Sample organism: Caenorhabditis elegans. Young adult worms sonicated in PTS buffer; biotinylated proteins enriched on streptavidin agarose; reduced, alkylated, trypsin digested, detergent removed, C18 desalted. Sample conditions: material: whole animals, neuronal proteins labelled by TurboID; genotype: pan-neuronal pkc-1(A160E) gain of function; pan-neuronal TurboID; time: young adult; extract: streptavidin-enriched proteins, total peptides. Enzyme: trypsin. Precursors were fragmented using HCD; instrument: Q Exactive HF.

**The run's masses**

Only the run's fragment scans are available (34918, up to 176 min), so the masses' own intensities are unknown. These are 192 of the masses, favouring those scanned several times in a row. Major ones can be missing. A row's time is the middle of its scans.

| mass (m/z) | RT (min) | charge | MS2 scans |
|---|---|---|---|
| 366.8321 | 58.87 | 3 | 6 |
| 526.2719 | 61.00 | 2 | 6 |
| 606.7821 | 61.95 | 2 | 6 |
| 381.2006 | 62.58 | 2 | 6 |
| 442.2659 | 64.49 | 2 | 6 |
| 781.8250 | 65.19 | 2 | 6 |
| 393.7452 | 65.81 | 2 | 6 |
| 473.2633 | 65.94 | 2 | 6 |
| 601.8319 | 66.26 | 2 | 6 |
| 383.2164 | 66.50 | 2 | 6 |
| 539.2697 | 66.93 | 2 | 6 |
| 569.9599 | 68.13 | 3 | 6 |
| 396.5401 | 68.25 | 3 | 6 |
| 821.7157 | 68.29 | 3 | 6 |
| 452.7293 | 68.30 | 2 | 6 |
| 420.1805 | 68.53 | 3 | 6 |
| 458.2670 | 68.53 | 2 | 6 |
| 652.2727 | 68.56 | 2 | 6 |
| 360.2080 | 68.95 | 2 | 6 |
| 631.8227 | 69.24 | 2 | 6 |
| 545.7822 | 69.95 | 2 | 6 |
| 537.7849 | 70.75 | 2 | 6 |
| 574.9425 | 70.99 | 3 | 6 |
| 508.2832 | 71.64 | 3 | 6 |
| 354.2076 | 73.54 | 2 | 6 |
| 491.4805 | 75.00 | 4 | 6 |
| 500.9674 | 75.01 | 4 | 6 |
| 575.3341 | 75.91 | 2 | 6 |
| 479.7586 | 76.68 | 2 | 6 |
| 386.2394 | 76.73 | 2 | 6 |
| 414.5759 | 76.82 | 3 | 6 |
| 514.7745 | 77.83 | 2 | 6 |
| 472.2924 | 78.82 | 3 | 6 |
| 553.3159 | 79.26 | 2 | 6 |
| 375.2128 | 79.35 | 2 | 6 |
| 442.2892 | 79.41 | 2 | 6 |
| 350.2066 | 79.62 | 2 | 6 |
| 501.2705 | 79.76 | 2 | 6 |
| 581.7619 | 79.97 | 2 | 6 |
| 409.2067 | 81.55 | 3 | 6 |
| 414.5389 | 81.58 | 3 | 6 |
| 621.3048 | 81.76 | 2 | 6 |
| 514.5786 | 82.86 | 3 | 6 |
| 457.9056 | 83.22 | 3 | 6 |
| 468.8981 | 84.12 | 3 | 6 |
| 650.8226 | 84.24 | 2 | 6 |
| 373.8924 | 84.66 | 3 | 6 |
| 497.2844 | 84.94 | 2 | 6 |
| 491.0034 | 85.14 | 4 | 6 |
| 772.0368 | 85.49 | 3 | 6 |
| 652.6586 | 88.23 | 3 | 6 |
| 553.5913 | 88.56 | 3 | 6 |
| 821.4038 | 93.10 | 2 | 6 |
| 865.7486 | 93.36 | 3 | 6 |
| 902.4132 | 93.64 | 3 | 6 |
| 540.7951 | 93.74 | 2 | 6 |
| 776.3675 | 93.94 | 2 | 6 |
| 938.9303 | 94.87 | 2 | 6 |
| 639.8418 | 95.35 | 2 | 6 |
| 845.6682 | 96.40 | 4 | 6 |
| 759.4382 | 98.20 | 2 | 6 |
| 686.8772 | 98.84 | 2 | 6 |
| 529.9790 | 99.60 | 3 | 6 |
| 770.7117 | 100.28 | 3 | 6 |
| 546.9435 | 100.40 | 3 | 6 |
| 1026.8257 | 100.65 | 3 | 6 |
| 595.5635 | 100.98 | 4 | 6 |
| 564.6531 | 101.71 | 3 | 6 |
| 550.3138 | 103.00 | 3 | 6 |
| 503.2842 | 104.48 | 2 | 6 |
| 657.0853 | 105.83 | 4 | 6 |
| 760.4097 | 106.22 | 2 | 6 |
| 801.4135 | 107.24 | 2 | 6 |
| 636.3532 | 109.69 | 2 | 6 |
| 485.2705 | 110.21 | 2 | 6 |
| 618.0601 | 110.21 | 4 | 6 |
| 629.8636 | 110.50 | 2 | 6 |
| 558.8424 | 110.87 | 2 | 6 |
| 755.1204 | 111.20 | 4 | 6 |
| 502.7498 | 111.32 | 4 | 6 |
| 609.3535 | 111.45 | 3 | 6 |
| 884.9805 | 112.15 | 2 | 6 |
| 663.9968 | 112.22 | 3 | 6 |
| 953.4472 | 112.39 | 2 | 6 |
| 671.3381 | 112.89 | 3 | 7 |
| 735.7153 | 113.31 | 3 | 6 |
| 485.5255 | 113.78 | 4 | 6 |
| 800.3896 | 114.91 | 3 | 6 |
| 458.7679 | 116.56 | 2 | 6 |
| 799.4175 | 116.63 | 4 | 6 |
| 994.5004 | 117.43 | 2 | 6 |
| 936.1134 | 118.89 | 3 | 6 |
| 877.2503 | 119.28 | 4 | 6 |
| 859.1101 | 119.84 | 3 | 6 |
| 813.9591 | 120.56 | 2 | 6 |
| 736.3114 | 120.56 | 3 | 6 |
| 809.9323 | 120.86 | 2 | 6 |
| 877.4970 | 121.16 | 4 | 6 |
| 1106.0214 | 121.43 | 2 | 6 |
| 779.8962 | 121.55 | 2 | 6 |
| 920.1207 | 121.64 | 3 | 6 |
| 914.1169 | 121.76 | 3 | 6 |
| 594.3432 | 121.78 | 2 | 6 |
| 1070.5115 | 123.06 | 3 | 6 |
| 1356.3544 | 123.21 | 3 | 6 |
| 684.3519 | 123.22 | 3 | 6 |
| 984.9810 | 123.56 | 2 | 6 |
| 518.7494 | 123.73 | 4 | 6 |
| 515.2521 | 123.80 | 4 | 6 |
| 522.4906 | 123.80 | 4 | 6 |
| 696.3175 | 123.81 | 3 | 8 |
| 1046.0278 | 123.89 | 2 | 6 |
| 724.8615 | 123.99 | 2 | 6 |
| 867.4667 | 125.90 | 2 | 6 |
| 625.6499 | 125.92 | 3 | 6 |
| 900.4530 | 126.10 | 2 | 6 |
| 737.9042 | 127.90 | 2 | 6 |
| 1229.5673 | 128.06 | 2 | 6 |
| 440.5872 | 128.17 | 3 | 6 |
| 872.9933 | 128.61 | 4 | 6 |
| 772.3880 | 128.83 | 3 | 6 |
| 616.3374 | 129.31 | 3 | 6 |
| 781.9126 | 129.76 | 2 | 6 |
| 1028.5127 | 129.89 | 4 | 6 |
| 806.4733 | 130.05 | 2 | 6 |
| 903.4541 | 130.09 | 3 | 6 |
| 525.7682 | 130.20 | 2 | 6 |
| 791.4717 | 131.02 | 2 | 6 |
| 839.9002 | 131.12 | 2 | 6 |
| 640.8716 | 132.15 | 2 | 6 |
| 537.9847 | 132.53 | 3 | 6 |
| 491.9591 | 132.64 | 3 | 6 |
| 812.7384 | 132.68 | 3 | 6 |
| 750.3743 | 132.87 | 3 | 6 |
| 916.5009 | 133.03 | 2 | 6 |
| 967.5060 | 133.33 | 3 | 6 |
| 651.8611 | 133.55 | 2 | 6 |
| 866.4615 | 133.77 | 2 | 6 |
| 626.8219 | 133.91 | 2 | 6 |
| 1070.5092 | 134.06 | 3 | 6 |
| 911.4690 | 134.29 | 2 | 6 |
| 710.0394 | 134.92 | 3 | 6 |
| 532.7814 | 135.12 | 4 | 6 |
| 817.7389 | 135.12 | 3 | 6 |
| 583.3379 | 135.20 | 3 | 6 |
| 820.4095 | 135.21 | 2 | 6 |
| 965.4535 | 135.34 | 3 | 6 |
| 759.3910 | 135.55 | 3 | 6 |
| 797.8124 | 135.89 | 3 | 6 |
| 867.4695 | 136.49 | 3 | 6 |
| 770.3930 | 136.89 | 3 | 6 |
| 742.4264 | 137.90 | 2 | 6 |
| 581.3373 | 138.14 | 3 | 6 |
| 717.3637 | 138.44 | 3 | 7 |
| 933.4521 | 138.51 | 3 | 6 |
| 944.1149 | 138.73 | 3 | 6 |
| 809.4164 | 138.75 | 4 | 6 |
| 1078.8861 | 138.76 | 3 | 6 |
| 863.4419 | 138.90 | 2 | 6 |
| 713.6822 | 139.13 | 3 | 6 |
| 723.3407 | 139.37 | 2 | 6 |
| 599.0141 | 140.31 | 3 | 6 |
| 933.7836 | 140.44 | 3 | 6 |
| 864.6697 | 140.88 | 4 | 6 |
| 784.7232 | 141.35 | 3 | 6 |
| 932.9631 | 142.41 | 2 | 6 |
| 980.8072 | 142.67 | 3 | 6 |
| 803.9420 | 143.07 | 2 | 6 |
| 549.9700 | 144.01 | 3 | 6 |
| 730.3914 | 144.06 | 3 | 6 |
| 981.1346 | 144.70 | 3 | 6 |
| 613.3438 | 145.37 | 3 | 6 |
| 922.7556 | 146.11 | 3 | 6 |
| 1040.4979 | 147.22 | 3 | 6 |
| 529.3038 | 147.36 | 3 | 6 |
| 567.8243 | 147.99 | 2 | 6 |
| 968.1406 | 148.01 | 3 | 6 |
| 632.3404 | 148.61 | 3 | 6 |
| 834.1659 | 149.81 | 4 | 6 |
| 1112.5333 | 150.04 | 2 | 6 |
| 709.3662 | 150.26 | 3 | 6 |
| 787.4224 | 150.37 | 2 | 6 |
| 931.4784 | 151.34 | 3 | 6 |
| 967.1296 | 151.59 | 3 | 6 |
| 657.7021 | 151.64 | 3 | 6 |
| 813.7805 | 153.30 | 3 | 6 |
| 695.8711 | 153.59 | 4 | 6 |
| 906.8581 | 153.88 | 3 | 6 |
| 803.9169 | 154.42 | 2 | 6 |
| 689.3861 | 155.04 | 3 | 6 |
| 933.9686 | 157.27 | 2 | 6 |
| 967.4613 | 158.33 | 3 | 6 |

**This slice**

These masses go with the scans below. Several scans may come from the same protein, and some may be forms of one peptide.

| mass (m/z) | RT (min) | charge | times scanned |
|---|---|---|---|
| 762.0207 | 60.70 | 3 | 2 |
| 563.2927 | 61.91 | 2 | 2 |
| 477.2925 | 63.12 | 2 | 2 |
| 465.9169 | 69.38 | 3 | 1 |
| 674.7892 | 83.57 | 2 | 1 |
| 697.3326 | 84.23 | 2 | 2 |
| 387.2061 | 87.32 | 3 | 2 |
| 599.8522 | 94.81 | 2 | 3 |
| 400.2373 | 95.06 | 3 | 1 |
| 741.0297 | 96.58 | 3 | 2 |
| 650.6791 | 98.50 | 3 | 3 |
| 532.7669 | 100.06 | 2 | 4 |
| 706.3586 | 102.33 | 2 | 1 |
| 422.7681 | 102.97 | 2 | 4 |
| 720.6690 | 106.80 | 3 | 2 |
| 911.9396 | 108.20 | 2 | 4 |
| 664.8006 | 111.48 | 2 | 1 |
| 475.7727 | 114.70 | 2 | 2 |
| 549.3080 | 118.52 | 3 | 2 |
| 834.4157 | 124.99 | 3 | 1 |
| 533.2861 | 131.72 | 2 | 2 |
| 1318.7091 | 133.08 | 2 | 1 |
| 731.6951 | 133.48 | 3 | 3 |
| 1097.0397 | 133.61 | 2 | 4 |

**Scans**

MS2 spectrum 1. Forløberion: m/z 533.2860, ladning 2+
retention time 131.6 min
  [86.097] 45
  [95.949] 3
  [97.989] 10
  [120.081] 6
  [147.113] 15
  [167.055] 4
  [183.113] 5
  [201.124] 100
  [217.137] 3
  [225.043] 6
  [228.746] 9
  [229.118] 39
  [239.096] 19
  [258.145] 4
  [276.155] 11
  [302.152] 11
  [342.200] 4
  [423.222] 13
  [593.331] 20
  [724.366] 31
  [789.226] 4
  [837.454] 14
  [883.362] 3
Marked peaks:
147.113 y1
276.155 y2
423.222 y3
593.331 y5
724.366 y6
837.454 y7
229.118 b2
342.200 b3
258.145 y2-18
201.124 a2
302.152 LMG internal
86.097 immonium L/I
120.081 immonium F
Proposed peptides:
* DLLMGIFEK - 99%
From: ATP-dependent RNA helicase cgh-1 (cgh-1, Q95YF3)

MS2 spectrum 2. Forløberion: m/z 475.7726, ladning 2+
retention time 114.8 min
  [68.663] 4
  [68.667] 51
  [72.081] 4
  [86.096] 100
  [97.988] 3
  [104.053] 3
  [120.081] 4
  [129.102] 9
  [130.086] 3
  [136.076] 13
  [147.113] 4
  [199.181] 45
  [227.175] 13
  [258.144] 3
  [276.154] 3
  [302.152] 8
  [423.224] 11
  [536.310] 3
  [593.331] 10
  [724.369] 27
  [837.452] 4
Compared with scan 1, this peptide measures about 115.03 Da lighter. Shared peaks include scan 1's y1, y2, y3, y5, y6 and y7. Moved by the same mass: scan 1's b3 to 227.175 (b2 here).
Marked peaks:
147.113 y1
276.154 y2
423.224 y3
536.310 y4
593.331 y5
724.369 y6
837.452 y7
227.175 b2
129.102 y1-18
130.086 y1-17
258.144 y2-18
199.181 a2
302.152 LMG internal
86.096 immonium L/I
104.053 immonium M
120.081 immonium F
Proposed peptides:
* LLMGIFEK - 99%
From: ATP-dependent RNA helicase cgh-1 (cgh-1, Q95YF3)

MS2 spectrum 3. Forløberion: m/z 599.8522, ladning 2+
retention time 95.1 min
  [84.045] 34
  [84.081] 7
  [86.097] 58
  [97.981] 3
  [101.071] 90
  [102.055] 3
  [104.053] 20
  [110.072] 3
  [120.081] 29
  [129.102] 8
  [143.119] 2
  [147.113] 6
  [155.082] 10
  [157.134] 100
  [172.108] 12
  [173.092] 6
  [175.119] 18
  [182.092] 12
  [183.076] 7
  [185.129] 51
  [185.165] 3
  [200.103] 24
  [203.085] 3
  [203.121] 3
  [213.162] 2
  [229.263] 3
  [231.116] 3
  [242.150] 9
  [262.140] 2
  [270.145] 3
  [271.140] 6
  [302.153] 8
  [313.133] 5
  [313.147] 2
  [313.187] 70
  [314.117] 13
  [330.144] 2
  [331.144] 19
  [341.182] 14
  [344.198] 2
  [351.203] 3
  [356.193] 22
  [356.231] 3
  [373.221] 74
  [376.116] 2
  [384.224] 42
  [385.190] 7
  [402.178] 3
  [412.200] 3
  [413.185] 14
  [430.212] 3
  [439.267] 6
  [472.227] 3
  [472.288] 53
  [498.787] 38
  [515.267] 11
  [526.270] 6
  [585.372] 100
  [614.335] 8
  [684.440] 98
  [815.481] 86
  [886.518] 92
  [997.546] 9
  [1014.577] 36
Marked peaks:
175.119 y1
373.221 y3
472.288 y4
585.372 y5
684.440 y6
815.481 y7
886.518 y8
1014.577 y9
185.129 b2
313.187 b3
384.224 b4
515.267 b5
614.335 b6
356.193 y3-17
997.546 y9-17
498.787 y9-18(2+)
157.134 a2
356.231 a4
172.108 QA-28 internal
185.165 VI-28 internal
200.103 QA internal
203.085 AM internal
203.121 MV-28 internal
213.162 VI internal
231.116 MV internal
242.150 IQ internal
302.153 AMV internal
331.144 QAM internal
344.198 MVI internal
430.212 QAMV internal
84.045 immonium Q-17
86.097 immonium L/I
101.071 immonium Q
104.053 immonium M
Proposed peptides:
* AIQAMVIVPTR - 99%
From: ATP-dependent RNA helicase cgh-1 (cgh-1, Q95YF3)

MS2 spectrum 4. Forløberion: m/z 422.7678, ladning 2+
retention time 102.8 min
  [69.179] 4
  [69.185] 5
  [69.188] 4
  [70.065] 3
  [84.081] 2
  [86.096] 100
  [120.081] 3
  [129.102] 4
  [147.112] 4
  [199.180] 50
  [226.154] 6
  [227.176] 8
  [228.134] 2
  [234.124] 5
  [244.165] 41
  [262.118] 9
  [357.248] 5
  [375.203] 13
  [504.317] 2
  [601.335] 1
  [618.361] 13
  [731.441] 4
Marked peaks:
147.112 y1
244.165 y2
357.248 y3
504.317 y4
618.361 y5
731.441 y6
227.176 b2
129.102 y1-18
226.154 y2-18
601.335 y5-17
199.180 a2
228.134 IN internal
234.124 NF-28 internal
262.118 NF internal
375.203 INF internal
70.065 immonium P
84.081 immonium K-17
86.096 immonium L/I
120.081 immonium F
Proposed peptides:
* LINFLPK - 99%
From: ATP-dependent RNA helicase cgh-1 (cgh-1, Q95YF3)

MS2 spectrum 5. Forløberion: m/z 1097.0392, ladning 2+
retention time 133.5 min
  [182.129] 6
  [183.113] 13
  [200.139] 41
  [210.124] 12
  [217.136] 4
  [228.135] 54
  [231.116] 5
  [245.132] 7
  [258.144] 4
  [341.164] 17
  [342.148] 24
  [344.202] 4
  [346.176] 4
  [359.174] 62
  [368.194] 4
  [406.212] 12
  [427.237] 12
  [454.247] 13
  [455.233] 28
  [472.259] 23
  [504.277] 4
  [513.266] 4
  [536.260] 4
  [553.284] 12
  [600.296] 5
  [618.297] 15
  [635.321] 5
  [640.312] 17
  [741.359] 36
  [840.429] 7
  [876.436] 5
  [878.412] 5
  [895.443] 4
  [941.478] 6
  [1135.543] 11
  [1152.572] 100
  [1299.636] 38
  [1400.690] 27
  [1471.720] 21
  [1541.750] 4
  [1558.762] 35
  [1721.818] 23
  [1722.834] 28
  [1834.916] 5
Marked peaks:
406.212 y3
553.284 y4
640.312 y5
741.359 y6
840.429 y7
941.478 y8
1152.572 y10
1299.636 y11
1400.690 y12
1471.720 y13
1558.762 y14
1721.818 y15
1834.916 y16
228.135 b2
359.174 b3
472.259 b4
635.321 b5
258.144 y2-17
536.260 y4-17
1135.543 y10-17
1541.750 y14-17
210.124 b2-18
341.164 b3-18
342.148 b3-17
454.247 b4-18
455.233 b4-17
618.297 b5-17
876.436 b8-18
200.139 a2
217.136 ML-28 internal
231.116 VM internal
245.132 ML internal
344.202 VML internal
346.176 TFP internal
513.266 PNTVT internal
600.296 PNTVTS internal
1722.834 y15 M+1
Proposed peptides:
* QVMLYSATFPNTVTSFMQK - 99%
From: ATP-dependent RNA helicase cgh-1 (cgh-1, Q95YF3)

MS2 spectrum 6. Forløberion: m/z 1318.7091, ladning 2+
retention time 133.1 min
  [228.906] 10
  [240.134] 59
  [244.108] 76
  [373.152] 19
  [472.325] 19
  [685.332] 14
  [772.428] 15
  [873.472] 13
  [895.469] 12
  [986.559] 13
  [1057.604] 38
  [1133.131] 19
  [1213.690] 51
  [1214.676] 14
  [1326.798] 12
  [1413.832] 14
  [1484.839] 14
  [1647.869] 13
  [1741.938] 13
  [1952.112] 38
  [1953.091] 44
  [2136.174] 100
Marked peaks:
472.325 y4
772.428 y7
873.472 y8
986.559 y9
1057.604 y10
1213.690 y12
1326.798 y13
1413.832 y14
1484.839 y15
1741.938 y17
1952.112 y19
2136.174 y21
244.108 b2
373.152 b3
685.332 b6
895.469 b8
Proposed peptides:
* GWEKPSPIQEASIGVALTGQDILAR - 99%
From: ATP-dependent RNA helicase cgh-1 (cgh-1, Q95YF3)

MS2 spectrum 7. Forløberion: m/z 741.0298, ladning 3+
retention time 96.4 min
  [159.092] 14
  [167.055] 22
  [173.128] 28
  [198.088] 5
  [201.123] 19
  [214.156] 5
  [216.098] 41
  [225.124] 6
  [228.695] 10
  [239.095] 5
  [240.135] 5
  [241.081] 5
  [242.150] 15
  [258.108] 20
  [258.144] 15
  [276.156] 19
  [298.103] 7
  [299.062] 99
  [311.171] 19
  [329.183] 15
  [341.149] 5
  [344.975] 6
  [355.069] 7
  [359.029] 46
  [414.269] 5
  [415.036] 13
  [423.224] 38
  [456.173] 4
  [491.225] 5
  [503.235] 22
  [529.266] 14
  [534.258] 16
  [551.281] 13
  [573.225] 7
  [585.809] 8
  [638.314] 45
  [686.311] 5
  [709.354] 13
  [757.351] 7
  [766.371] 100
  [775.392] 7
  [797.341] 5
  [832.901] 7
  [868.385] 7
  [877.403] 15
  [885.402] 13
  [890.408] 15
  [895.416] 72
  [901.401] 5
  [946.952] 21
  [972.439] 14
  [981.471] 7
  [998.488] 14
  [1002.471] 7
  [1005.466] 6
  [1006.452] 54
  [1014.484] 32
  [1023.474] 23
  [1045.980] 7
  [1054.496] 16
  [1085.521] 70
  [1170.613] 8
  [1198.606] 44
Marked peaks:
276.156 y2
423.224 y3
551.281 y4
638.314 y5
709.354 y6
766.371 y7
895.416 y8
1023.474 y9
775.392 y14(2+)
832.901 y15(2+)
890.408 y16(2+)
946.952 y17(2+)
1054.496 y19(2+)
201.123 b2
329.183 b3
1014.484 b9
1085.521 b10
1198.606 b11
258.144 y2-18
534.258 y4-17
877.403 y8-18
1005.466 y9-18
1006.452 y9-17
503.235 y9-18(2+)
1002.471 y18-17(2+)
1045.980 y19-17(2+)
311.171 b3-18
173.128 a2
1170.613 a11
198.088 SQ-18 internal
214.156 QL-28 internal
216.098 SQ internal
242.150 QL internal
258.108 QE internal
Proposed peptides:
* LSQLDDRADALQEGASQFEK - 99%
From: Synaptobrevin-1 (snb-1, O02495)

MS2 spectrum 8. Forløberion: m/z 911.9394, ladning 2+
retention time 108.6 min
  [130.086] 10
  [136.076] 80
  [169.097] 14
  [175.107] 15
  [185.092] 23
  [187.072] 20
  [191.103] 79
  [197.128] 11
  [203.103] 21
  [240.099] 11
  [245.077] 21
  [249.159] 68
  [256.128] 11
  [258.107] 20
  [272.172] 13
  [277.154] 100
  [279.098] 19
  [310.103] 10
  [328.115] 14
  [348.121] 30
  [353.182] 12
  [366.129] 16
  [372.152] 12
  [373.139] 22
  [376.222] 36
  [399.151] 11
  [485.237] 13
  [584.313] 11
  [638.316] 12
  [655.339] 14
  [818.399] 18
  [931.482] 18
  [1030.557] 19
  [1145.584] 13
Marked peaks:
191.103 y2
277.154 b2
376.222 b3
818.399 b7
931.482 b8
1030.557 b9
1145.584 b10
249.159 a2
175.107 TT-28 internal
185.092 TT-18 internal
187.072 AD internal
203.103 TT internal
245.077 DE internal
258.107 DAA internal
372.152 DQQ internal
485.237 DQQL internal
136.076 immonium Y
Proposed peptides:
* LYVADQQLVDAADETTA - 90%
From: ATP-dependent RNA helicase cgh-1 (cgh-1, Q95YF3)

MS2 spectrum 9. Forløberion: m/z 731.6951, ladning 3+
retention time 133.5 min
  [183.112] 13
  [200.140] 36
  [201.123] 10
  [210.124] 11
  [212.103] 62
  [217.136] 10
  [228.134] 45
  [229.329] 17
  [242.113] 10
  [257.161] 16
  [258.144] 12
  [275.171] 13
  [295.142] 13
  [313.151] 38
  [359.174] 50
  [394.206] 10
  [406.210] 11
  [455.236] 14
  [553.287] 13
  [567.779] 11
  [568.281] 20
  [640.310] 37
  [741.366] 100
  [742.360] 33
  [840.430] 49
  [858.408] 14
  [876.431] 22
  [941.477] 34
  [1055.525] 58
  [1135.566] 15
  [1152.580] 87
The same neutral mass as scan 5, in a different charge state and at about the same time. The peaks in common include scan 5's b3, y3, y4, y5, y6, y7, y8 and y10.
Marked peaks:
275.171 y2
406.210 y3
553.287 y4
640.310 y5
741.366 y6
840.430 y7
941.477 y8
1055.525 y9
1152.580 y10
228.134 b2
359.174 b3
257.161 y2-18
258.144 y2-17
1135.566 y10-17
567.779 y10-18(2+)
568.281 y10-17(2+)
210.124 b2-18
455.236 b4-17
876.431 b8-18
200.140 a2
183.112 TV-18 internal
201.123 TV internal
212.103 PN internal
295.142 PNT-18 internal
313.151 PNT internal
Proposed peptides:
* QVMLYSATFPNTVTSFMQK - 99%
From: ATP-dependent RNA helicase cgh-1 (cgh-1, Q95YF3)

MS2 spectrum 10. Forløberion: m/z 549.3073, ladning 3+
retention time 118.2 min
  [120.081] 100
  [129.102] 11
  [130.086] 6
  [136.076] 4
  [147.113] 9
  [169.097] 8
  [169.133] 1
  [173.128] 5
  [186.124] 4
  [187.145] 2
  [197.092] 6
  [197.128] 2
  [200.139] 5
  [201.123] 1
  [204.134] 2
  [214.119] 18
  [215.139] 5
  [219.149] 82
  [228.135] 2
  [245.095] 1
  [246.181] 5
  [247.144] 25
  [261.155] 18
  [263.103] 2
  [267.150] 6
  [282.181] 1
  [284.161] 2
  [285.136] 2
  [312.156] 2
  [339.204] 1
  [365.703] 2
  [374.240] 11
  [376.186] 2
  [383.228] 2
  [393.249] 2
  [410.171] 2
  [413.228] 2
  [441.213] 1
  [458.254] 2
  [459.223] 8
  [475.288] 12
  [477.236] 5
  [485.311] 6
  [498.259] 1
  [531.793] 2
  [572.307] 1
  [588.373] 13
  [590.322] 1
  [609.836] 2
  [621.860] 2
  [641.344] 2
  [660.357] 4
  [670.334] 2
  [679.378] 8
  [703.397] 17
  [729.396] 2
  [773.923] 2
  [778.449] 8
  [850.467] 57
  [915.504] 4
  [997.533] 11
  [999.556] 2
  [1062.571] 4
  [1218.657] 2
Marked peaks:
147.113 y1
246.181 y2
393.249 y3
197.128 y3(2+)
679.378 y6
778.449 y7
915.504 y8
458.254 y8(2+)
1062.571 y9
531.793 y9(2+)
1218.657 y11
609.836 y11(2+)
660.357 y12(2+)
773.923 y14(2+)
214.119 b2
129.102 y1-18
130.086 y1-17
197.092 b2-17
186.124 a2
187.145 LT-28 internal
200.139 NL-28 internal
215.139 LT internal
219.149 VF-28 internal
228.135 NL internal
247.144 VF internal
285.136 FH internal
120.081 immonium F
Proposed peptides:
* VNLTGVFHVSQAFVK - 99%
From: (3R)-3-hydroxyacyl-CoA dehydrogenase (dhs-25, Q19246)

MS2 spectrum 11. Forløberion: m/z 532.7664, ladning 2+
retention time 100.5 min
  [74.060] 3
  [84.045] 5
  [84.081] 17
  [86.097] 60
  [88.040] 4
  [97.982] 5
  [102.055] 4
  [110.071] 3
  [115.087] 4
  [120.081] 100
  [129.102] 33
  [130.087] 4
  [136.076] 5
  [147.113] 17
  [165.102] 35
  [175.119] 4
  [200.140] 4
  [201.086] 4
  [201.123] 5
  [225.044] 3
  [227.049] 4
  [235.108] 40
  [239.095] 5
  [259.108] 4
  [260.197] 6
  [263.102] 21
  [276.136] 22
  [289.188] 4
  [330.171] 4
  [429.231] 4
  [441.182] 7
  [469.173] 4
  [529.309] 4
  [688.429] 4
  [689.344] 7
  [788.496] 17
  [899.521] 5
Marked peaks: nothing assigned
Proposed peptides: unidentified

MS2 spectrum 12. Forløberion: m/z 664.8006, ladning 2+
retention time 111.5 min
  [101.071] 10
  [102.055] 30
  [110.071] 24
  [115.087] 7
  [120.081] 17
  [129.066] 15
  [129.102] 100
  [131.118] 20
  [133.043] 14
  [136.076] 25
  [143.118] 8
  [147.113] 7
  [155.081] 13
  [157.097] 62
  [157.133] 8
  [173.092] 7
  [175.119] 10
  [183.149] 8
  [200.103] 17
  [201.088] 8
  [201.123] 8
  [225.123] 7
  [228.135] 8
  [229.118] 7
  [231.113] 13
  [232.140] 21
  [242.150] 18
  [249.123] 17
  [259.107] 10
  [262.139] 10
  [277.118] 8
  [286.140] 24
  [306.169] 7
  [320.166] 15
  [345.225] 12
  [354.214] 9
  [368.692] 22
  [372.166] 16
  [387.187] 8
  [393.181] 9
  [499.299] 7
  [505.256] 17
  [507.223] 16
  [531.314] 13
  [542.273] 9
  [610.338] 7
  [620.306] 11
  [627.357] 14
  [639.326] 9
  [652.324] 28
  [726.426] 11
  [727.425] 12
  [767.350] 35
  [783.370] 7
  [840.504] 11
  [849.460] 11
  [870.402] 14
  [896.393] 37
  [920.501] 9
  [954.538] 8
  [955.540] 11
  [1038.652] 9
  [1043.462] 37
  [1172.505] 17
Marked peaks:
175.119 y1
232.140 y2
345.225 y3
505.256 y4
652.324 y5
767.350 y6
896.393 y7
1043.462 y8
1172.505 y9
157.097 b2
286.140 b3
129.102 a2
201.123 VE-28 internal
229.118 VE internal
249.123 EF-28 internal
259.107 EF-18 internal
277.118 EF internal
102.055 immonium E
120.081 immonium F
133.043 immonium C(cam)
Proposed peptides:
* GVEFEDFC(cam)LGR - 99%
From: ATP-dependent RNA helicase cgh-1 (cgh-1, Q95YF3)
Likely also present: AYHIGPPLAAESYLNMDK, 3+, precursor 664.00. Ions: y1 147.113, y2 262.139, b3 372.166, y3 393.181, y4 507.223, b5 542.273, y5 620.306, b6 639.326, y6 783.370, b8 849.460, y7 870.402, b9 920.501

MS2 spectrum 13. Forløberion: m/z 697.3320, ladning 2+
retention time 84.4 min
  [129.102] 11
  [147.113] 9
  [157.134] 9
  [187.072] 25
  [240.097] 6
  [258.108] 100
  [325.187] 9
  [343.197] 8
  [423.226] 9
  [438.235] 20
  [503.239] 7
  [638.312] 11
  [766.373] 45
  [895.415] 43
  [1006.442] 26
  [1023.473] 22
Relative to scan 7, the neutral mass is about 827.42 Da lighter. Recurring here: scan 7's y3, y5, y7, y8 and y9. Moved by the same mass: that scan's b9 to 187.072 (b2 here), b10 to 258.108 (b3 here).
Marked peaks:
147.113 y1
423.226 y3
638.312 y5
766.373 y7
895.415 y8
1023.473 y9
187.072 b2
258.108 b3
129.102 y1-18
1006.442 y9-17
503.239 y9-18(2+)
240.097 b3-18
Proposed peptides:
* ADALQEGASQFEK - 99%
From: Synaptobrevin-1 (snb-1, O02495)

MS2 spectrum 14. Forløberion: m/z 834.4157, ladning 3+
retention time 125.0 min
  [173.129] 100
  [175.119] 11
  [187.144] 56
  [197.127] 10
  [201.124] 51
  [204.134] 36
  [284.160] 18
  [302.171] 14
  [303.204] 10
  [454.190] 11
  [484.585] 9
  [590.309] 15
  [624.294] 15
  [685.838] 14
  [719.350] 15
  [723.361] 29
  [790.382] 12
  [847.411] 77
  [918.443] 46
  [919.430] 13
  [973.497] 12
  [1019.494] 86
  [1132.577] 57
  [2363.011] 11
Marked peaks:
175.119 y1
590.309 y5
719.350 y6
790.382 y7
847.411 y8
918.443 y9
1019.494 y10
1132.577 y11
454.190 b4
624.294 b6
723.361 b7
173.129 VT-28 internal
201.124 VT internal
Proposed peptides:
* VGC(cam)HVAVTQFGNVLTAGAEC(cam)ALAR - 90%
From: WD_REPEATS_REGION domain-containing protein (CELE_F49D11.10, A7DT40)

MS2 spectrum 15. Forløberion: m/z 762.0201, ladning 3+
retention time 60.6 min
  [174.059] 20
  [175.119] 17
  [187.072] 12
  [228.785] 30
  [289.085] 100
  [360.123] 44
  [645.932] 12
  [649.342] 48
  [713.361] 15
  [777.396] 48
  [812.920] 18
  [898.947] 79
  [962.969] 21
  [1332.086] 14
Marked peaks:
175.119 y1
649.342 y13(2+)
713.361 y14(2+)
777.396 y16(2+)
812.920 y17(2+)
898.947 y19(2+)
962.969 y20(2+)
174.059 b1
289.085 b2
360.123 b3
187.072 DA internal
Proposed peptides:
* (ac)-MDAQGDAGAQGGSQGGPRPSNKR - 90%
From: Synaptobrevin-1 (snb-1, O02495)

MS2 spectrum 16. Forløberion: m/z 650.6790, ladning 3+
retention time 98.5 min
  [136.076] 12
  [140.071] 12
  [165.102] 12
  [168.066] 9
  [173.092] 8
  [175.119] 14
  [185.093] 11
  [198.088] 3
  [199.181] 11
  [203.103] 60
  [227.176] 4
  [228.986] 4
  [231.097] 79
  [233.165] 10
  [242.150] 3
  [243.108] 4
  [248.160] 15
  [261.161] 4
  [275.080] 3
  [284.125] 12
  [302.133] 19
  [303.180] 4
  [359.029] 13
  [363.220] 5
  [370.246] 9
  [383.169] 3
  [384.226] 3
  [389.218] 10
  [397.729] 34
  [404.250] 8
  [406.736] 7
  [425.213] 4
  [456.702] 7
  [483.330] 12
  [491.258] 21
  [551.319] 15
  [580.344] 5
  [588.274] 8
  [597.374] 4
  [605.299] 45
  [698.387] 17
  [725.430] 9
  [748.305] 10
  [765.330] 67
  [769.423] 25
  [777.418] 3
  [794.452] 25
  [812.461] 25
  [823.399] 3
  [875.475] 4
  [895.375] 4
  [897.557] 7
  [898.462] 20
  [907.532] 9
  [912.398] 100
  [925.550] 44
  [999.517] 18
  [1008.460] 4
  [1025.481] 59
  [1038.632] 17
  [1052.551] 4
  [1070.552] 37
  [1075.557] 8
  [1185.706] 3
Marked peaks:
175.119 y1
303.180 y2
491.258 y4
605.299 y5
765.330 y6
383.169 y6(2+)
912.398 y7
456.702 y7(2+)
1025.481 y8
370.246 b3
483.330 b4
597.374 b5
725.430 b6
363.220 b6(2+)
812.461 b7
406.736 b7(2+)
925.550 b8
1038.632 b9
1185.706 b10
588.274 y5-17
748.305 y6-17
895.375 y7-17
1008.460 y8-17
233.165 b4-18(2+)
580.344 b5-17
794.452 b7-18
397.729 b7-18(2+)
907.532 b8-18
897.557 a8
199.181 II-28 internal
227.176 II internal
242.150 LQ internal
243.108 NQ internal
261.161 IF internal
275.080 C(cam)N internal
Proposed peptides:
* KLQINQSIIFC(cam)NSTQR - 99%
From: ATP-dependent RNA helicase cgh-1 (cgh-1, Q95YF3)

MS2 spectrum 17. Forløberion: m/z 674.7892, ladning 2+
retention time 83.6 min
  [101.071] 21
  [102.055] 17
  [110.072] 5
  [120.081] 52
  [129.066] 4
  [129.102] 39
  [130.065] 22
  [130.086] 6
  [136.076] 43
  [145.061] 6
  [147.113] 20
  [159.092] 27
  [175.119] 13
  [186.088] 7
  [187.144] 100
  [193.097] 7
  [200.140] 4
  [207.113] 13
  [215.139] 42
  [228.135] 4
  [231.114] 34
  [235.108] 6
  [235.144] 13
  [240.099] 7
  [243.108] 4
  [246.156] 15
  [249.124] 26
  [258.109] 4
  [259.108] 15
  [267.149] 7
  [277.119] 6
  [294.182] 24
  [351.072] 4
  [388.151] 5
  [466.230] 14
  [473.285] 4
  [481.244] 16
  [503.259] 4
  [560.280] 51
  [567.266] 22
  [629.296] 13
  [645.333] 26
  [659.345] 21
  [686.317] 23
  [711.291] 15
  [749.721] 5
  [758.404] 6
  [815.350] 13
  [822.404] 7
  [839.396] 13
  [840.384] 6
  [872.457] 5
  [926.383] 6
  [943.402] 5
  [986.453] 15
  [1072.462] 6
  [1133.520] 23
Marked peaks:
147.113 y1
294.182 y2
466.230 y4
629.296 y5
686.317 y6
1072.462 y9
277.119 b2
129.102 y1-18
130.086 y1-17
926.383 y8-17
259.108 b2-18
388.151 b3-18
102.055 a1
249.124 a2
101.071 immonium Q
120.081 immonium F
136.076 immonium Y
Proposed peptides:
* EFEQEGYGDFK - 99%
From: Putative thiosulfate sulfurtransferase mpst-1 (mpst-1, O17730)

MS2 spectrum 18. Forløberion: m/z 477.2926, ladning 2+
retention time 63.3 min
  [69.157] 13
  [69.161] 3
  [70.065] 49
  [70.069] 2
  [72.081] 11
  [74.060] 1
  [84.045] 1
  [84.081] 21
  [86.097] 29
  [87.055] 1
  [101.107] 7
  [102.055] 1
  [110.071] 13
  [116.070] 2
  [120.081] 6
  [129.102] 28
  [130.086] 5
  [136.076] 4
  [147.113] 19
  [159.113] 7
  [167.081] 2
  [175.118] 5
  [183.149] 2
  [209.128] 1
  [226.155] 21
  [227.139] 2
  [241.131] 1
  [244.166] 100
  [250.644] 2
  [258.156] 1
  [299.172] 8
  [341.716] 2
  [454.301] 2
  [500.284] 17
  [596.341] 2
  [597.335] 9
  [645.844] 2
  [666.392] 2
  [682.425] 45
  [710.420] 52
Marked peaks:
147.113 y1
244.166 y2
454.301 y4
258.156 b2
500.284 b4
250.644 b4(2+)
597.335 b5
299.172 b5(2+)
710.420 b6
129.102 y1-18
130.086 y1-17
226.155 y2-18
227.139 y2-17
241.131 b2-17
74.060 a1
682.425 a6
70.065 immonium P
84.045 immonium E-18
84.081 immonium K-17
86.097 immonium L/I
101.107 immonium K
102.055 immonium E
Proposed peptides:
* TRIEPIPK - 99%
From: ATP-dependent RNA helicase cgh-1 (cgh-1, Q95YF3)

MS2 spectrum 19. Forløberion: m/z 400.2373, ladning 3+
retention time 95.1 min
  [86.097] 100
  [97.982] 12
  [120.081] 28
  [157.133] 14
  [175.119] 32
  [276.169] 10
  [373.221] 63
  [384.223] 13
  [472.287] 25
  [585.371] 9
Same neutral mass as scan 3, in a different charge state and at about the same time. Shared peaks include that scan's b4, y1, y3, y4 and y5.
Marked peaks:
175.119 y1
276.169 y2
373.221 y3
472.287 y4
585.371 y5
384.223 b4
157.133 a2
86.097 immonium L/I
Proposed peptides:
* AIQAMVIVPTR - 99%
From: ATP-dependent RNA helicase cgh-1 (cgh-1, Q95YF3)

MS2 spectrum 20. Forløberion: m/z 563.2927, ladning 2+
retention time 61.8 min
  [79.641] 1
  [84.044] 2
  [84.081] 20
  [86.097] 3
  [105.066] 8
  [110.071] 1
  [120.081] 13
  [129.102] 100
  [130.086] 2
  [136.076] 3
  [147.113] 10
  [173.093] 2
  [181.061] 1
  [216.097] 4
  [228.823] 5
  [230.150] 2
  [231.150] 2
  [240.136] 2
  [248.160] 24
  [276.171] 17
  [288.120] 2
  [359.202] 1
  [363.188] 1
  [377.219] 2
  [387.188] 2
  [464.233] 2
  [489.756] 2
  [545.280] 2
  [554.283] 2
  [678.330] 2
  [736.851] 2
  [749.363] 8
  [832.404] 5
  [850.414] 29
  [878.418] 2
Marked peaks:
147.113 y1
248.160 y2
363.188 y3
464.233 y4
678.330 y6
749.363 y7
850.414 y8
489.756 y9(2+)
276.171 b2
377.219 b3
878.418 b8
129.102 y1-18
130.086 y1-17
230.150 y2-18
832.404 y8-18
359.202 b3-18
545.280 b5-18
554.283 p-18(2+)
173.093 TA internal
288.120 TAD internal
387.188 TADV internal
84.081 immonium K-17
120.081 immonium F
Proposed peptides:
* FKTADVTDTK - 99%
From: ATP-dependent RNA helicase cgh-1 (cgh-1, Q95YF3)

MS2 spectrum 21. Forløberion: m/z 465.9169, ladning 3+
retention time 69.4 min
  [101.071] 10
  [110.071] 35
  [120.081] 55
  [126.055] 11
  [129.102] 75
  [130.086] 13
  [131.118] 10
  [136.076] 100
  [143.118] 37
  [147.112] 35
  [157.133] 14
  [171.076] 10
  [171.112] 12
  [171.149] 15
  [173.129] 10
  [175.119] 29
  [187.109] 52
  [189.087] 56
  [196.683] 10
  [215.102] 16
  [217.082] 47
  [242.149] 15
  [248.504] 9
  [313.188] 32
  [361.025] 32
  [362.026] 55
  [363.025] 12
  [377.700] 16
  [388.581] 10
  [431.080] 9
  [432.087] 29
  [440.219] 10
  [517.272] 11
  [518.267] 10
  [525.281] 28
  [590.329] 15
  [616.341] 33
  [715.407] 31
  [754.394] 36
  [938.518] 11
Marked peaks:
175.119 y1
518.267 y4
754.394 y6
377.700 y6(2+)
938.518 y8
590.329 y10(2+)
217.082 b2
525.281 y9-17(2+)
189.087 a2
313.188 IQA internal
101.071 immonium Q
110.071 immonium H
Proposed peptides:
* SEIQAIHVTNQR - 90%
From: ER membrane protein complex subunit 1 (emc-1, H2L0C0)

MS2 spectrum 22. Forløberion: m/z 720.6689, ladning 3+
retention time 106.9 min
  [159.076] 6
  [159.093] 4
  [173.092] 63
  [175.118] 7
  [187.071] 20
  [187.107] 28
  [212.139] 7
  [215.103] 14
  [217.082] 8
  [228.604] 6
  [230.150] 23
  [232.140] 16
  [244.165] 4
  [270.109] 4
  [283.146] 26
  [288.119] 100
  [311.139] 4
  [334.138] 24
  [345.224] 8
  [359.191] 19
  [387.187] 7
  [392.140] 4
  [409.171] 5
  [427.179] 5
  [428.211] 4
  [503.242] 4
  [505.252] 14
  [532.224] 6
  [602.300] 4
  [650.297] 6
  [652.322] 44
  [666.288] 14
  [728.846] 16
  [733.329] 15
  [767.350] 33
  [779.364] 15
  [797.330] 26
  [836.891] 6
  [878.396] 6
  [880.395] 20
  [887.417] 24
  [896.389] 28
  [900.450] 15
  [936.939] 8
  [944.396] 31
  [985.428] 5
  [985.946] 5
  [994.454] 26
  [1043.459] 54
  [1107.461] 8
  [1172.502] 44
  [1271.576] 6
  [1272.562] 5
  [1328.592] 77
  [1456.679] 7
Compared with scan 12, this peptide measures about 831.40 Da heavier. Shared peaks include that scan's y2, y3, y4, y5, y6, y7, y8 and y9.
Marked peaks:
175.118 y1
232.140 y2
345.224 y3
505.252 y4
652.322 y5
767.350 y6
896.389 y7
1043.459 y8
1172.502 y9
1271.576 y10
1328.592 y11
1456.679 y12
728.846 y12(2+)
779.364 y13(2+)
836.891 y14(2+)
936.939 y16(2+)
994.454 y17(2+)
173.092 b2
288.119 b3
387.187 b4
985.946 y17-17(2+)
270.109 b3-18
359.191 a4
187.107 DV-28 internal
212.139 TK-18 internal
215.103 DV internal
217.082 TD internal
230.150 TK internal
Proposed peptides:
* TADVTDTKGVEFEDFC(cam)LGR - 99%
From: ATP-dependent RNA helicase cgh-1 (cgh-1, Q95YF3)
Likely also present: GEFYFMEM(ox)NTR, 2+, precursor 720.80. Ions: b2 187.071, b3 334.138, y5 666.288, y6 797.330, y7 944.396, y8 1107.461

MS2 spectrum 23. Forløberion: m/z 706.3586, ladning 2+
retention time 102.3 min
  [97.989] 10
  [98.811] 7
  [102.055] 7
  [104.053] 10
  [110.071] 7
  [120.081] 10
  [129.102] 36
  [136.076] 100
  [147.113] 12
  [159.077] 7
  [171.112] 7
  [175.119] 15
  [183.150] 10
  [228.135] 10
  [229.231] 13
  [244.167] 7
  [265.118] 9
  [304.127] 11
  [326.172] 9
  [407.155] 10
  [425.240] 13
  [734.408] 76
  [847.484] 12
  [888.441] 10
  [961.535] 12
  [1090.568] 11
Marked peaks:
147.113 y1
734.408 y6
847.484 y7
961.535 y8
1090.568 y9
159.077 b2
888.441 b8
129.102 y1-18
304.127 b3-18
228.135 NL internal
326.172 PLD internal
407.155 YEN internal
425.240 PLDV internal
102.055 immonium E
136.076 immonium Y
Proposed peptides:
* ASYENLPLDVYK - 99%
From: Intracellular phospholipase A1 (ipla-1, G5EEM9)

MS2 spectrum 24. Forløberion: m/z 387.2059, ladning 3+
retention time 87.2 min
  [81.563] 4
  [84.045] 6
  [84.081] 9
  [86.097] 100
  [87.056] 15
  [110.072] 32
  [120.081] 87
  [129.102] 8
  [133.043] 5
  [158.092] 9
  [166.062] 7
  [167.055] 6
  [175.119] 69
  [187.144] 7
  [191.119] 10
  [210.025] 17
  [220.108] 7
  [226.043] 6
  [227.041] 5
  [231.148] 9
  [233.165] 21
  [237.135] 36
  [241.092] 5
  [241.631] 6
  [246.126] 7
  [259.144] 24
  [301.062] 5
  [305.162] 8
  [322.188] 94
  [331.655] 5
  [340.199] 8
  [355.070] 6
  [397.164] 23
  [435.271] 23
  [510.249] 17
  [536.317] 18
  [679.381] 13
Marked peaks:
175.119 y1
322.188 y2
435.271 y3
536.317 y4
237.135 b2
397.164 b3
510.249 b4
158.092 y1-17
305.162 y2-17
86.097 immonium L/I
87.056 immonium N
110.072 immonium H
120.081 immonium F
133.043 immonium C(cam)
Proposed peptides:
* VHC(cam)LNTLFR - 99%
From: ATP-dependent RNA helicase cgh-1 (cgh-1, Q95YF3)

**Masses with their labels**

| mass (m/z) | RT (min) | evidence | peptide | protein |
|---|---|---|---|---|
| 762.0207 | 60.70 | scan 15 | (ac)-MDAQGDAGAQGGSQGGPRPSNKR | snb-1 |
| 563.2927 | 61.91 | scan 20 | FKTADVTDTK | cgh-1 |
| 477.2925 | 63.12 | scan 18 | TRIEPIPK | cgh-1 |
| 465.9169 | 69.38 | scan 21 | SEIQAIHVTNQR | emc-1 |
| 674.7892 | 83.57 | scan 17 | EFEQEGYGDFK | mpst-1 |
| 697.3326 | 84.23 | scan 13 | ADALQEGASQFEK | snb-1 |
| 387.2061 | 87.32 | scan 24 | VHC(cam)LNTLFR | cgh-1 |
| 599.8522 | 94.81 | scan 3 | AIQAMVIVPTR | cgh-1 |
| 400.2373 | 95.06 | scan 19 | AIQAMVIVPTR | cgh-1 |
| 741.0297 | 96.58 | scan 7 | LSQLDDRADALQEGASQFEK | snb-1 |
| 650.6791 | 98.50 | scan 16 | KLQINQSIIFC(cam)NSTQR | cgh-1 |
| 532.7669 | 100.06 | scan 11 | unknown | - |
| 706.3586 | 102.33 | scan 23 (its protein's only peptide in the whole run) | ASYENLPLDVYK | ipla-1 (rests on one peptide) |
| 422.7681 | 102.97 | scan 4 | LINFLPK | cgh-1 |
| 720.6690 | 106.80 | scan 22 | TADVTDTKGVEFEDFC(cam)LGR | cgh-1 |
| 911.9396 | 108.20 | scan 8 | LYVADQQLVDAADETTA | cgh-1 |
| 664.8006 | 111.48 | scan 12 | GVEFEDFC(cam)LGR | cgh-1 |
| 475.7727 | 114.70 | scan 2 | LLMGIFEK | cgh-1 |
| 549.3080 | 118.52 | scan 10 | VNLTGVFHVSQAFVK | dhs-25 |
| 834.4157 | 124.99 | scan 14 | VGC(cam)HVAVTQFGNVLTAGAEC(cam)ALAR | WD_REPEATS_REGION domain-containing protein (A7DT40) |
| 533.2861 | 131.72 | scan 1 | DLLMGIFEK | cgh-1 |
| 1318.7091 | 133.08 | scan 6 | GWEKPSPIQEASIGVALTGQDILAR | cgh-1 |
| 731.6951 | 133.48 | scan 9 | QVMLYSATFPNTVTSFMQK | cgh-1 |
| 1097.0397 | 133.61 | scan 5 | QVMLYSATFPNTVTSFMQK | cgh-1 |

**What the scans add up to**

- Scans 1, 2, 3, 4, 5, 6, 8, 9, 12, 16, 18, 19, 20, 22 and 24: 13 peptides of ATP-dependent RNA helicase cgh-1 (cgh-1, Q95YF3). These scans cover residues 32-86, 111-121, 209-215, 218-236, 268-292, 401-408 and 414-430 of its 430 residues.
- Scans 7, 13 and 15: 3 peptides of Synaptobrevin-1 (snb-1, O02495). These scans cover residues 1-23 and 52-71 of its 109 residues.